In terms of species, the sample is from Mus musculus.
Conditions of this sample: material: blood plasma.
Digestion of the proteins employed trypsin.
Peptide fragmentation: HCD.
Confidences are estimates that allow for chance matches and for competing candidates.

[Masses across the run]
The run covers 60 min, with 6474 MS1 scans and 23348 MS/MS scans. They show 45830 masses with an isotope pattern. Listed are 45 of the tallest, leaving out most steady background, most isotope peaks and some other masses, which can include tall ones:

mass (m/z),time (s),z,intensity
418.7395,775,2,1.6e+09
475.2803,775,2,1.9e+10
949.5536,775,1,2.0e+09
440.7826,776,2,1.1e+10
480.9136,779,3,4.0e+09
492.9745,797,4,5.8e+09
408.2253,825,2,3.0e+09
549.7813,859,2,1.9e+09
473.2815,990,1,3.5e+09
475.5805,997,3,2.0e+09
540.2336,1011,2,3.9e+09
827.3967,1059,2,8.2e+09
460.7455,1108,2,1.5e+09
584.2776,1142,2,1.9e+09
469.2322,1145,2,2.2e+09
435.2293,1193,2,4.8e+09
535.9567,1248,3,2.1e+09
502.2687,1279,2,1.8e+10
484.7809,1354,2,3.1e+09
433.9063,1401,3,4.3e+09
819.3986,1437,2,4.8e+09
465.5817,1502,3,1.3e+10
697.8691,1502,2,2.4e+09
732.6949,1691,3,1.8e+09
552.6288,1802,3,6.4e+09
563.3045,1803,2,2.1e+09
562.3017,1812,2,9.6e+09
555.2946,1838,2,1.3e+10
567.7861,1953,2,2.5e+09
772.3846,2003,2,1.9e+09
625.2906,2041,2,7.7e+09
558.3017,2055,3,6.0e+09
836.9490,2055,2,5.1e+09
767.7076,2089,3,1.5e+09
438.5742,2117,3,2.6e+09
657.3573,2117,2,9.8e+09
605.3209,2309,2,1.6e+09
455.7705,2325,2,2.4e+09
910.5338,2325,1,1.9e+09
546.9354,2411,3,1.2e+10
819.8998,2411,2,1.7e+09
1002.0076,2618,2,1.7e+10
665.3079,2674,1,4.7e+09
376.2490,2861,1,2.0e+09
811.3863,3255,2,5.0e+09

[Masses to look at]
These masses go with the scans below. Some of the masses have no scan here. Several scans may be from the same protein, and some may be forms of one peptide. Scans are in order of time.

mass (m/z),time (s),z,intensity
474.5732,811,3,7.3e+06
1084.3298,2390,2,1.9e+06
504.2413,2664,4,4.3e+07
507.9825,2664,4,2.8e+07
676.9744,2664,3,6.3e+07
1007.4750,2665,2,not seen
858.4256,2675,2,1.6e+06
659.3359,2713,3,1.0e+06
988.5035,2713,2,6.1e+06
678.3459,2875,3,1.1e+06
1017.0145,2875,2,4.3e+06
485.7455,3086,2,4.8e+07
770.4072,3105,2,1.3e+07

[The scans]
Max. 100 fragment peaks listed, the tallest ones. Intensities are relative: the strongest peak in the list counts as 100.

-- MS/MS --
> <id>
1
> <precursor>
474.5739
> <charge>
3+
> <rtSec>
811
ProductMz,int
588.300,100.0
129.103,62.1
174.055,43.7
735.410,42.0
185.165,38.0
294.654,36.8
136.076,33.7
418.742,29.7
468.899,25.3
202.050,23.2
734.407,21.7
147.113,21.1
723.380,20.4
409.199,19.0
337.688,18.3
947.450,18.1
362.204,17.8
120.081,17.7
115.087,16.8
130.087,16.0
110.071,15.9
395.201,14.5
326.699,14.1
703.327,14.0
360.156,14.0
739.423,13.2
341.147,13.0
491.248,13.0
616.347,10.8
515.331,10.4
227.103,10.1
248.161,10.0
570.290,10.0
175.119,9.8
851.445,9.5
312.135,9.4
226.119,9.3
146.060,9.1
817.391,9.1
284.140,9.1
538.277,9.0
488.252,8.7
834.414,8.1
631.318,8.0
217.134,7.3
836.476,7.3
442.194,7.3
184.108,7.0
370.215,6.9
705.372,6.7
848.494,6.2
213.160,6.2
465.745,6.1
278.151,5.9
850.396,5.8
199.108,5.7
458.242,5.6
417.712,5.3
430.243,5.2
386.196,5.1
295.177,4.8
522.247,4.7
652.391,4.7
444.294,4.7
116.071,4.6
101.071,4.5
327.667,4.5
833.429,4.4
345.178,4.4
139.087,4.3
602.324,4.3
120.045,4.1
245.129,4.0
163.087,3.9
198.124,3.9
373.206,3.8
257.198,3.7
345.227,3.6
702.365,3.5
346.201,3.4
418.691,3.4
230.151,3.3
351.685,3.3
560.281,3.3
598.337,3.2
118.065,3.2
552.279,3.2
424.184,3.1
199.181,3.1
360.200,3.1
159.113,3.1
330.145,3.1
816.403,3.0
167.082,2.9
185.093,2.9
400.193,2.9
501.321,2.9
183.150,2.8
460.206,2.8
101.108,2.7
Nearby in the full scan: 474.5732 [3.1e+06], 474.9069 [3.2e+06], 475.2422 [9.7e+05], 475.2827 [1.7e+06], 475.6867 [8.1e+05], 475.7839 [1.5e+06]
Putative peptide: W[Dioxidation]KKPFDPENTK
Posterior probability: 0.90
Alternative assignments: none found
From: Alpha-1-antitrypsin 1-5 (Serpina1e, Q00898)
Interpreted peaks: 101.108 [immonium K] | 116.071 [y2-NH3++] | 120.081 [immonium F] | 129.103 [y1-H2O] | 130.087 [y1-NH3] | 147.113 [y1] | 230.151 [y2-H2O] | 248.161 [y2] | 278.151 [b4-NH3++] | 294.654 [y5++] | 330.145 [b2-NH3] | 341.147 [internal-PEN] | 345.178 [y3-NH3] | 351.685 [b5-NH3++] | 360.156 [internal-PFD] | 360.200 [b5++] | 362.204 [y3] | 409.199 [b6-NH3++] | 417.712 [b6++] | 442.194 [internal-PENT] | 458.242 [b3-NH3] | 468.899 [parent-NH3+++] | 488.252 [internal-KPFD] | 491.248 [y4] | 501.321 [internal-KKPF] | 522.247 [b8-NH3++] | 538.277 [y9++] | 570.290 [y5-H2O] | 588.300 [y5] | 602.324 [y10++] | 702.365 [b5-NH3] | 703.327 [y6] | 816.403 [b6-H2O] | 817.391 [b6-NH3] | 834.414 [b6] | 850.396 [y7] | 947.450 [y8]

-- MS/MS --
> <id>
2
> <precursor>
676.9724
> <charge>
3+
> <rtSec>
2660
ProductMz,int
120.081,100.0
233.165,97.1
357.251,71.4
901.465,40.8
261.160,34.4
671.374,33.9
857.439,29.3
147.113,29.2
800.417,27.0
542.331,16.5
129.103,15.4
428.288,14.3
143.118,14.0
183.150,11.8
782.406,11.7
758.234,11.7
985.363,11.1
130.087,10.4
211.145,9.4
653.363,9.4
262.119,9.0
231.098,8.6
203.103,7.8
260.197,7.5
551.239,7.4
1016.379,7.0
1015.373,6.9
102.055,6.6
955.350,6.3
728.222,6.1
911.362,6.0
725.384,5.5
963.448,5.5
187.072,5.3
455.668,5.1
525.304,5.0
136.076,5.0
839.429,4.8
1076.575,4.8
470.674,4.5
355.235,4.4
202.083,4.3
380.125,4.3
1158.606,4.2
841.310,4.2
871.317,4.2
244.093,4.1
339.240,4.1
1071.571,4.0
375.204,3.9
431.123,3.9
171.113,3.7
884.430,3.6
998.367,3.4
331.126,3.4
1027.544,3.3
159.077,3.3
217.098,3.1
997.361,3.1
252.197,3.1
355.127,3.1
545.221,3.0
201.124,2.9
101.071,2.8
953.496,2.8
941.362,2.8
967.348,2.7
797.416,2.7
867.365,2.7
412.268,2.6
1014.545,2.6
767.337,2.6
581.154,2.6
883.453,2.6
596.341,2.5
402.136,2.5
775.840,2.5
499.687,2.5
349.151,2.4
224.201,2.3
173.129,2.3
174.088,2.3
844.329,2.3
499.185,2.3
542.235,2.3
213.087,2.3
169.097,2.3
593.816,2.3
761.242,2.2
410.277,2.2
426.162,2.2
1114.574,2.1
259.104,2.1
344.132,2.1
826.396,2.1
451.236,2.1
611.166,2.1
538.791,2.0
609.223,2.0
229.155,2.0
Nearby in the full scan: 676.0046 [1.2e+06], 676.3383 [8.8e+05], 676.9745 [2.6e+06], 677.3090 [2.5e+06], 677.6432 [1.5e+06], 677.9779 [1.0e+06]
Putative peptide: IFNSGADLSGITEENAPLK plus an iron(III) ion in place of three protons (+52.911 Da), site not determined
Posterior probability: 0.90
Alternative assignments: none found
From: Alpha-1-antitrypsin 1-5 (Serpina1e, Q00898)
Interpreted peaks: 102.055 [immonium E] | 120.081 [immonium F] | 129.103 [y1-H2O] | 130.087 [y1-NH3] | 143.118 [internal-GI-CO] | 147.113 [y1] | 169.097 [internal-AP] | 171.113 [internal-GI] | 173.129 [internal-LS-CO] | 174.088 [internal-NS-CO] | 183.150 [internal-PL-CO] | 201.124 [internal-LS] | 202.083 [internal-NS] | 203.103 [internal-TE-CO] | 211.145 [internal-PL] | 213.087 [internal-TE-H2O] | 231.098 [internal-TE] | 233.165 [a2] | 244.093 [internal-EN] | 259.104 [internal-NSG] | 260.197 [y2] | 261.160 [b2] | 262.119 [internal-FN] | 339.240 [y3-H2O] | 349.151 [internal-FNS] | 357.251 [y3] | 375.204 [b3] | 410.277 [y4-H2O] | 428.288 [y4] | 451.236 [y8++] | 525.304 [y5-NH3] | 542.331 [y5] | 653.363 [y6-H2O] | 671.374 [y6] | 758.234 [b7] | 775.840 [y15-NH3++] | 782.406 [y7-H2O] | 800.417 [y7] | 871.317 [b8] | 883.453 [y8-H2O] | 901.465 [y8] | 997.361 [b10-H2O] | 998.367 [b10-H2O isotope] | 1014.545 [y9] | 1015.373 [b10] | 1016.379 [b10 isotope] | 1071.571 [y10] | 1158.606 [y11]

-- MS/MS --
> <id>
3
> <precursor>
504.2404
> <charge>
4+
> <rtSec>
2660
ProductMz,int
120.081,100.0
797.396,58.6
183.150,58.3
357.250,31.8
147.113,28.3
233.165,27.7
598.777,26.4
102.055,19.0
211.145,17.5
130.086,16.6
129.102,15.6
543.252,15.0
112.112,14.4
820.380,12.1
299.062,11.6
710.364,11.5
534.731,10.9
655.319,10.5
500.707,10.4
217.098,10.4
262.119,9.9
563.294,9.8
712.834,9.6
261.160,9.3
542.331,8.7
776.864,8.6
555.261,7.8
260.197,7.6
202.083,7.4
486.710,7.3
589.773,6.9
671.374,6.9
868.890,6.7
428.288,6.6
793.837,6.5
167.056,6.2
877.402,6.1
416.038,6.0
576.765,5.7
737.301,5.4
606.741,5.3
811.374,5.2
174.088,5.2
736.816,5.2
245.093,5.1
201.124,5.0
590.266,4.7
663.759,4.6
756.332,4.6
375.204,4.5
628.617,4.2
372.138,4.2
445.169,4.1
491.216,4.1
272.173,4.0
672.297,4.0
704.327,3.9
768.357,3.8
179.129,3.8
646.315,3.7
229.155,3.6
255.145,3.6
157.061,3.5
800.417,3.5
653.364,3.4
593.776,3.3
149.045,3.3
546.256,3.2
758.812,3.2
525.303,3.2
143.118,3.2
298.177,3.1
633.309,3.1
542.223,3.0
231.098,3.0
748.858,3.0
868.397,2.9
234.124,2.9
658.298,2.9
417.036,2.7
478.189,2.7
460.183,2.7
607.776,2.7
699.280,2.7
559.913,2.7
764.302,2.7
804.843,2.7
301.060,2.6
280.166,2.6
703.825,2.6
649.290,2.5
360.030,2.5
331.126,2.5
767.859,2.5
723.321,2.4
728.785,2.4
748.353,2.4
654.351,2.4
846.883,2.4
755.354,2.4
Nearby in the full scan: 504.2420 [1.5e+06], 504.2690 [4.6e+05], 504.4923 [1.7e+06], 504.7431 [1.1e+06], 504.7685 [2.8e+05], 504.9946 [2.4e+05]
Putative peptide: unknown

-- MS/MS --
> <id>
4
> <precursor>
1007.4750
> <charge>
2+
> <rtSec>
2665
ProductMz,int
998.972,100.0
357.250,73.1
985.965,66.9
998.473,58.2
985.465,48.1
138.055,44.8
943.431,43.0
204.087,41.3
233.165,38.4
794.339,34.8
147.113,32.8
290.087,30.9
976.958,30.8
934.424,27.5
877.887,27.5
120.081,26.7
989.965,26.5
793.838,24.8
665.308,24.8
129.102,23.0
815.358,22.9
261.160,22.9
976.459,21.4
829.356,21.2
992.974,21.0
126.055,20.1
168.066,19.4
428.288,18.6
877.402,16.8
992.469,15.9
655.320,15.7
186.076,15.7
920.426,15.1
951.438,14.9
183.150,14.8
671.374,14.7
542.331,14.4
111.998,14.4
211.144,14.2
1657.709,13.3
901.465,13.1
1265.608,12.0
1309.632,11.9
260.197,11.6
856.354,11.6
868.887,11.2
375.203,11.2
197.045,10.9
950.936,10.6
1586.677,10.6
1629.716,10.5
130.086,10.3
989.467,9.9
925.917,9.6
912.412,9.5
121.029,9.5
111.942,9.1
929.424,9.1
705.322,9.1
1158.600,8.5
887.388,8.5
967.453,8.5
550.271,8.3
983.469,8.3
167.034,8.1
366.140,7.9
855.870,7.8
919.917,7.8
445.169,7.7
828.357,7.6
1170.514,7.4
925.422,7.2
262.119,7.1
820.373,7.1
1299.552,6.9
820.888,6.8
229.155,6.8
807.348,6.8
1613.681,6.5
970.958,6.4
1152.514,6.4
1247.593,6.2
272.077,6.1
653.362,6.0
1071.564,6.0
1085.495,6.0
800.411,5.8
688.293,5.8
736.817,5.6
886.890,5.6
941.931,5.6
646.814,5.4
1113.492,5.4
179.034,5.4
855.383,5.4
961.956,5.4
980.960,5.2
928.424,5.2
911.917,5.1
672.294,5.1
Putative peptide: no peptide assigned

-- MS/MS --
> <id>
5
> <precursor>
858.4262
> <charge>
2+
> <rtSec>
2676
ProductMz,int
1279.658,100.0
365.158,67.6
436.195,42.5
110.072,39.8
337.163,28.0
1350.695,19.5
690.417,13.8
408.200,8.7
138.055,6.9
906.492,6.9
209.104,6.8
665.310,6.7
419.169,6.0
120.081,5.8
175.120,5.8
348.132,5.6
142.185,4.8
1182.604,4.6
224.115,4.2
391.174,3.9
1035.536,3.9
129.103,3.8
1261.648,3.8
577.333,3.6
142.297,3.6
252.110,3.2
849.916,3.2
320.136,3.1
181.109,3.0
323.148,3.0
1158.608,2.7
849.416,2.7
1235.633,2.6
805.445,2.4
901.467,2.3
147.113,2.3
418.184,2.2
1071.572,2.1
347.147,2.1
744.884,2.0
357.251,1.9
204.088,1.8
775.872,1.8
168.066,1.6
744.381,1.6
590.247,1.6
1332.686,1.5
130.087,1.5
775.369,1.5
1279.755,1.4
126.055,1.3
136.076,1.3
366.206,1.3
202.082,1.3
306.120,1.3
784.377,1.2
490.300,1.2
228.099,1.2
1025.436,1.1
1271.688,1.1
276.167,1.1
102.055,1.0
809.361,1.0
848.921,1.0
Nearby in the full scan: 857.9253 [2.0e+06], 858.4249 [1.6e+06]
Against scan 2, the neutral mass is about 313.06 Da lighter. The peaks in common include that scan's y1, y3, y8, y10 and y11.
Putative peptide: NSGADLSGITEENAPLK
Posterior probability: 0.85
Alternative assignments: none found
From: Alpha-1-antitrypsin 1-5 (Serpina1e, Q00898)
Interpreted peaks: 102.055 [immonium E] | 129.103 [y1-H2O] | 130.087 [y1-NH3] | 147.113 [y1] | 202.082 [b2] | 357.251 [y3] | 849.916 [parent-NH3++] | 901.467 [y8] | 1071.572 [y10] | 1158.608 [y11] | 1271.688 [y12]

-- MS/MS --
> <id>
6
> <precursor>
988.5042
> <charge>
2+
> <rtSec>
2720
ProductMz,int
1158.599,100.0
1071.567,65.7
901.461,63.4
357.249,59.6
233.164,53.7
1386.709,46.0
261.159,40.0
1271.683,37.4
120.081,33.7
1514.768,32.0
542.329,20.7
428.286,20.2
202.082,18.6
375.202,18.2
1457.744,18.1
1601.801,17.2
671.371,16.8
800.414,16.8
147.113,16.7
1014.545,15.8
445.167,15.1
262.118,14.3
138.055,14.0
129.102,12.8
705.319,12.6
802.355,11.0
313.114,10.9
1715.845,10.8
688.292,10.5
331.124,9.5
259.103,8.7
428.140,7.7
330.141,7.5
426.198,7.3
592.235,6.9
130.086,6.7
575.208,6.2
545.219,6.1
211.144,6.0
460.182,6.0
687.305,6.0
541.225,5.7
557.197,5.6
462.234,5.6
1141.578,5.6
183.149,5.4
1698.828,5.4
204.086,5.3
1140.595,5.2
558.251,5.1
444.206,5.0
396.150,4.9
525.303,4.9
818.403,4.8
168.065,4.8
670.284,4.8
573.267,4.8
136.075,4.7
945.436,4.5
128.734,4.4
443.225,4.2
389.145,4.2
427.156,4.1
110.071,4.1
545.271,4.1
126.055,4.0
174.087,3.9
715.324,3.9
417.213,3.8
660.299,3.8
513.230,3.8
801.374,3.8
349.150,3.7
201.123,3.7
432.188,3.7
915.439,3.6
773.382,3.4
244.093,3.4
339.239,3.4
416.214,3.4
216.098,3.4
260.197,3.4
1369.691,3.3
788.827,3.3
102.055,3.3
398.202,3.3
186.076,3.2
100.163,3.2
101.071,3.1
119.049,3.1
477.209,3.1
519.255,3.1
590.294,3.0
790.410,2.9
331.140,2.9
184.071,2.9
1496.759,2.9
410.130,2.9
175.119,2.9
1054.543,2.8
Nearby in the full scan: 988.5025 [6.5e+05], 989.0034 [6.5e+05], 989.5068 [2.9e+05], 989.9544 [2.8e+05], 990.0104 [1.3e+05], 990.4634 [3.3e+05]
Relative to scan 2, this peptide measures about 52.90 Da lighter. Recurring here: that scan's y4, y5, y6, y7, y8, y9, y10 and y11. Shifted by that mass: that scan's b7 to 705.319, b8 to 818.403.
Putative peptide: IFNSGADLSGITEENAPLK
Posterior probability: 0.99
Alternative assignments: none found
From: Alpha-1-antitrypsin 1-5 (Serpina1e, Q00898)
Interpreted peaks: 102.055 [immonium E] | 120.081 [immonium F] | 129.102 [y1-H2O] | 130.086 [y1-NH3] | 147.113 [y1] | 174.087 [internal-NS-CO] | 183.149 [internal-PL-CO] | 184.071 [internal-NS-H2O] | 201.123 [internal-LS] | 202.082 [internal-NS] | 211.144 [internal-PL] | 216.098 [internal-SGA] | 233.164 [a2] | 244.093 [internal-EN] | 259.103 [internal-NSG] | 260.197 [y2] | 261.159 [b2] | 262.118 [internal-FN] | 330.141 [internal-NSGA] | 331.124 [internal-SGAD] | 331.140 [internal-FNS-H2O] | 339.239 [y3-H2O] | 349.150 [internal-FNS] | 357.249 [y3] | 375.202 [b3] | 428.286 [y4] | 462.234 [b4] | 519.255 [b5] | 525.303 [y5-NH3] | 542.329 [y5] | 573.267 [b6-NH3] | 590.294 [b6] | 671.371 [y6] | 687.305 [b7-H2O] | 688.292 [b7-NH3] | 705.319 [b7] | 790.410 [a8] | 800.414 [y7] | 801.374 [b8-NH3] | 818.403 [b8] | 901.461 [y8] | 945.436 [b10-NH3] | 1014.545 [y9] | 1054.543 [y10-NH3] | 1071.567 [y10] | 1140.595 [y11-H2O] | 1141.578 [y11-NH3] | 1158.599 [y11] | 1271.683 [y12] | 1369.691 [y13-NH3] | 1386.709 [y13] | 1457.744 [y14] | 1496.759 [y15-H2O] | 1514.768 [y15] | 1601.801 [y16] | 1715.845 [y17]

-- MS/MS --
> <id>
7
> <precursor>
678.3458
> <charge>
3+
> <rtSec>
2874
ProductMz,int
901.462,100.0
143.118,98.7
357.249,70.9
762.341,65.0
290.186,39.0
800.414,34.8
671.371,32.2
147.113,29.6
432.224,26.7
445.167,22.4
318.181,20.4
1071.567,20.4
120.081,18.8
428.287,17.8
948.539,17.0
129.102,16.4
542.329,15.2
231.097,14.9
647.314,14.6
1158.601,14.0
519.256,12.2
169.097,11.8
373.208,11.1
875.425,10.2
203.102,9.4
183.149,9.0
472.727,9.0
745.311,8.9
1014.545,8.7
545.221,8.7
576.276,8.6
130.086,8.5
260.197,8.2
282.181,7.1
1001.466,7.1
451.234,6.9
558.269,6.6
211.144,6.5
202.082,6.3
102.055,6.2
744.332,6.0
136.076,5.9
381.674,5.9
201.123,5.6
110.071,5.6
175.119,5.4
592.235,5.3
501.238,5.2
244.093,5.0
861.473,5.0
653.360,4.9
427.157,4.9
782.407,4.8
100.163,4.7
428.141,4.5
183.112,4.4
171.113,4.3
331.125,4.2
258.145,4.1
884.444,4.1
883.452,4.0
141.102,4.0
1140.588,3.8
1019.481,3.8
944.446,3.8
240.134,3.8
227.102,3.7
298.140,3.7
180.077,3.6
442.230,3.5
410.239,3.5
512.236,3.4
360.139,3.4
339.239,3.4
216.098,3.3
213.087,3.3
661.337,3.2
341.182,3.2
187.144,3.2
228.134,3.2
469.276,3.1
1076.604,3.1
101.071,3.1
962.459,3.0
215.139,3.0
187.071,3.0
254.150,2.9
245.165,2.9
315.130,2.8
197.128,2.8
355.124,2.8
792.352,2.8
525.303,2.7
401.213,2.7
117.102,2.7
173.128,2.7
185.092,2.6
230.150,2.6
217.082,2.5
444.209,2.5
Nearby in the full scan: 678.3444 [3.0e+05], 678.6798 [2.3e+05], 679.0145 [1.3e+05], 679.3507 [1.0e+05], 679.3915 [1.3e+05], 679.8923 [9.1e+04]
Against scan 6, the neutral mass is about 57.02 Da heavier. Shared peaks include scan 6's y4, y5, y6, y7, y8, y9, y10 and y11. Shifted by that mass: scan 6's b2 to 318.181, b3 to 432.224, b4 to 519.256, b5 to 576.276, b6 to 647.314.
Putative peptide: [Carbamidomethyl]-IFNSGADLSGITEENAPLK
Posterior probability: 0.85
Alternative assignments: none found
From: Alpha-1-antitrypsin 1-5 (Serpina1e, Q00898)
Interpreted peaks: 102.055 [immonium E] | 120.081 [immonium F] | 129.102 [y1-H2O] | 130.086 [y1-NH3] | 141.102 [internal-AP-CO] | 143.118 [a1] | 147.113 [y1] | 169.097 [internal-AP] | 171.113 [b1] | 173.128 [internal-LS-CO] | 183.112 [internal-LS-H2O] | 183.149 [internal-PL-CO] | 187.071 [internal-AD] | 187.144 [internal-IT-CO] | 197.128 [internal-IT-H2O] | 201.123 [internal-LS] | 202.082 [internal-NS] | 203.102 [internal-TE-CO] | 211.144 [internal-PL] | 213.087 [internal-TE-H2O] | 215.139 [internal-IT] | 216.098 [internal-SGA] | 231.097 [internal-TE] | 240.134 [internal-LSG-H2O] | 244.093 [internal-EN] | 258.145 [internal-LSG] | 260.197 [y2] | 282.181 [internal-APL] | 290.186 [a2] | 315.130 [internal-ENA] | 318.181 [b2] | 331.125 [internal-SGAD] | 339.239 [y3-H2O] | 357.249 [y3] | 360.139 [internal-TEE] | 428.287 [y4] | 432.224 [b3] | 442.230 [y8-H2O++] | 451.234 [y8++] | 519.256 [b4] | 525.303 [y5-NH3] | 542.329 [y5] | 558.269 [b5-H2O] | 576.276 [b5] | 647.314 [b6] | 653.360 [y6-H2O] | 671.371 [y6] | 744.332 [b7-H2O] | 745.311 [b7-NH3] | 762.341 [b7] | 782.407 [y7-H2O] | 800.414 [y7] | 875.425 [b8] | 883.452 [y8-H2O] | 884.444 [y8-NH3] | 901.462 [y8] | 944.446 [b9-H2O] | 962.459 [b9] | 1001.466 [b10-H2O] | 1014.545 [y9] | 1019.481 [b10] | 1071.567 [y10] | 1140.588 [y11-H2O] | 1158.601 [y11]

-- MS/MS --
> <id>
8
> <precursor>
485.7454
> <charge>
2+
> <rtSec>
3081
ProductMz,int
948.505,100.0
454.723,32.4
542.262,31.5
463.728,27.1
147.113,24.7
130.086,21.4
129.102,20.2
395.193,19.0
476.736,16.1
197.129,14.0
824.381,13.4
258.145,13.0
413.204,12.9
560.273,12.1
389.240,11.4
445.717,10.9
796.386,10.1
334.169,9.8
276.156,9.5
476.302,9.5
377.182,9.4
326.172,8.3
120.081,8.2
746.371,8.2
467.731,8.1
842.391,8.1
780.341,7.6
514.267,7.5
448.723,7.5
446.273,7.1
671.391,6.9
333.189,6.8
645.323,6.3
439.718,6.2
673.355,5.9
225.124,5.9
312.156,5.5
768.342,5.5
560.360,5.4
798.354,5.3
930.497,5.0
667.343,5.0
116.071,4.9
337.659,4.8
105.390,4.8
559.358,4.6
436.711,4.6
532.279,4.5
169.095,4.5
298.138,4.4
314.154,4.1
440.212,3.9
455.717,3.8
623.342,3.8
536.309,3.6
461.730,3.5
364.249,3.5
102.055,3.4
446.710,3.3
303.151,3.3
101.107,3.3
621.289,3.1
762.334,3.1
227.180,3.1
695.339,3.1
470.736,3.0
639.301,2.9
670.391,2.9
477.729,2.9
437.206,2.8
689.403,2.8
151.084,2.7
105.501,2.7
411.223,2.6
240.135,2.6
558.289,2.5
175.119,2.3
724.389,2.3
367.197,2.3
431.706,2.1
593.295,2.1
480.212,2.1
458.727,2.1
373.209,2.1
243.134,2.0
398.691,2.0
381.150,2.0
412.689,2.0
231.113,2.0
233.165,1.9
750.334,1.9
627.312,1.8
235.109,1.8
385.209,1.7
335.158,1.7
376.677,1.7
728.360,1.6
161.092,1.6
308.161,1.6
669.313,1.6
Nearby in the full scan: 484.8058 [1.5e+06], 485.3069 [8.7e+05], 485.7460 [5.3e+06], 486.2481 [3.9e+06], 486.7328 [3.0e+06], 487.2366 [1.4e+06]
Putative peptide: Q[Ammonia-loss]LENNIEK
Posterior probability: 0.35
Alternative assignments: none found
From: Coiled-coil domain-containing protein 183 (Ccdc183, A2AJB1), if the peptide is right
Interpreted peaks: 101.107 [immonium K] | 102.055 [immonium E] | 129.102 [y1-H2O] | 130.086 [y1-NH3] | 147.113 [y1] | 197.129 [a2] | 225.124 [b2] | 258.145 [y2-H2O] | 276.156 [y2] | 326.172 [a3] | 389.240 [y3] | 667.343 [a6] | 695.339 [b6] | 728.360 [y6-H2O] | 746.371 [y6] | 796.386 [a7] | 824.381 [b7]

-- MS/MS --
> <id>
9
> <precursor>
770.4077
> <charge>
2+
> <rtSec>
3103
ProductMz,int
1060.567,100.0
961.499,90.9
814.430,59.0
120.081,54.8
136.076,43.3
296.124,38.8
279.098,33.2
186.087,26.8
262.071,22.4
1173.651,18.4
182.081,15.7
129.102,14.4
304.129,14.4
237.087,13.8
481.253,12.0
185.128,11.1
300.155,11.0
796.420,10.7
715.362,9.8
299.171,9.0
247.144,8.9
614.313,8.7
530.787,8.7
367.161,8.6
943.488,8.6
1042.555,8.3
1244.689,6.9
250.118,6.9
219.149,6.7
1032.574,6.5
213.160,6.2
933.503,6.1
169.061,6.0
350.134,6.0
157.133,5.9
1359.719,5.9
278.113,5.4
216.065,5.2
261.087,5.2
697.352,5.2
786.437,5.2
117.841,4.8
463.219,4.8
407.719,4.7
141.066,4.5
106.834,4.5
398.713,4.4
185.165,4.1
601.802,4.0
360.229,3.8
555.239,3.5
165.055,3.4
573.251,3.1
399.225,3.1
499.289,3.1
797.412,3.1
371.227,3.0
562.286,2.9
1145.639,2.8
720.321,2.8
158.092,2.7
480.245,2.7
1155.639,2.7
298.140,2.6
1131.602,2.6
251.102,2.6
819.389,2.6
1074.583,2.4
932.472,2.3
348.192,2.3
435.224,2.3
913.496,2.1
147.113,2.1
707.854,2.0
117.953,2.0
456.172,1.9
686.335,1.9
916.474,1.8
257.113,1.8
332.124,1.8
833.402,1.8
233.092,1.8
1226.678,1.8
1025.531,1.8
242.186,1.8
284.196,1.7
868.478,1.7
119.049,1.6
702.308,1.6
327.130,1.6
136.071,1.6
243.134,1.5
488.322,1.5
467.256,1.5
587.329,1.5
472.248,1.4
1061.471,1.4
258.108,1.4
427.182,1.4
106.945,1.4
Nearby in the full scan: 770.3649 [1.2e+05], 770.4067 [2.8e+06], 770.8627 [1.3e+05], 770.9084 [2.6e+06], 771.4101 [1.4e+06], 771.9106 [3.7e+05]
Putative peptide: KLEQDTVFVLANY
Posterior probability: 0.99
Alternative assignments: none found
From: Alpha-1-antitrypsin 1-5 (Serpina1e, Q00898)
Interpreted peaks: 120.081 [immonium F] | 136.076 [immonium Y] | 157.133 [internal-LA-CO] | 158.092 [internal-AN-CO] | 182.081 [y1] | 185.128 [internal-LA] | 185.165 [internal-VL-CO] | 186.087 [internal-AN] | 213.160 [internal-VL] | 219.149 [internal-VF-CO] | 242.186 [b2] | 243.134 [internal-LE] | 247.144 [internal-VF] | 258.108 [internal-EQ] | 278.113 [y2-H2O] | 279.098 [y2-NH3] | 284.196 [internal-VLA] | 296.124 [y2] | 299.171 [internal-LAN] | 348.192 [internal-TVF] | 350.134 [y3-NH3] | 360.229 [internal-FVL] | 367.161 [y3] | 371.227 [b3] | 398.713 [b7-H2O++] | 407.719 [b7++] | 463.219 [y4-NH3] | 472.248 [b8-H2O++] | 480.245 [y4] | 481.253 [b8++] | 499.289 [b4] | 530.787 [b9++] | 562.286 [y5-NH3] | 587.329 [b10++] | 614.313 [b5] | 697.352 [b6-H2O] | 715.362 [b6] | 786.437 [a7] | 796.420 [b7-H2O] | 814.430 [b7] | 933.503 [a8] | 943.488 [b8-H2O] | 961.499 [b8] | 1032.574 [a9] | 1042.555 [b9-H2O] | 1060.567 [b9] | 1155.639 [b10-H2O] | 1173.651 [b10] | 1226.678 [b11-H2O] | 1244.689 [b11]

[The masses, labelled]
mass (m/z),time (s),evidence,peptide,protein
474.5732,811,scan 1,W[Dioxidation]KKPFDPENTK,Serpina1e
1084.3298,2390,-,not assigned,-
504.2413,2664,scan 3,not assigned,-
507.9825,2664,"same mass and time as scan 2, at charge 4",IFNSGADLSGITEENAPLK with an iron(III) ion in place of three protons (+52.911 Da); the site is not settled,Serpina1e
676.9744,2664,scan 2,IFNSGADLSGITEENAPLK + an iron(III) ion in place of three protons (+52.911 Da) (site open),Serpina1e
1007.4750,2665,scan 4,not assigned,-
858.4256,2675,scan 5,NSGADLSGITEENAPLK,Serpina1e
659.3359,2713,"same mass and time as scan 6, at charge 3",IFNSGADLSGITEENAPLK,Serpina1e
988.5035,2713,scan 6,IFNSGADLSGITEENAPLK,Serpina1e
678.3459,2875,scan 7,[Carbamidomethyl]-IFNSGADLSGITEENAPLK,Serpina1e
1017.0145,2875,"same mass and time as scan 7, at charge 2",[Carbamidomethyl]-IFNSGADLSGITEENAPLK,Serpina1e
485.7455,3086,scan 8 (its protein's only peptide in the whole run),Q[Ammonia-loss]LENNIEK (only a guess),"Ccdc183, if the peptide is right (rests on one peptide)"
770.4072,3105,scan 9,KLEQDTVFVLANY,Serpina1e

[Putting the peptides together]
- Scans 1, 2, 5, 6, 7 and 9: 4 peptides of Alpha-1-antitrypsin 1-5 (Serpina1e, Q00898). These scans cover residues 193-205, 212-222 and 329-347 of its 413 residues.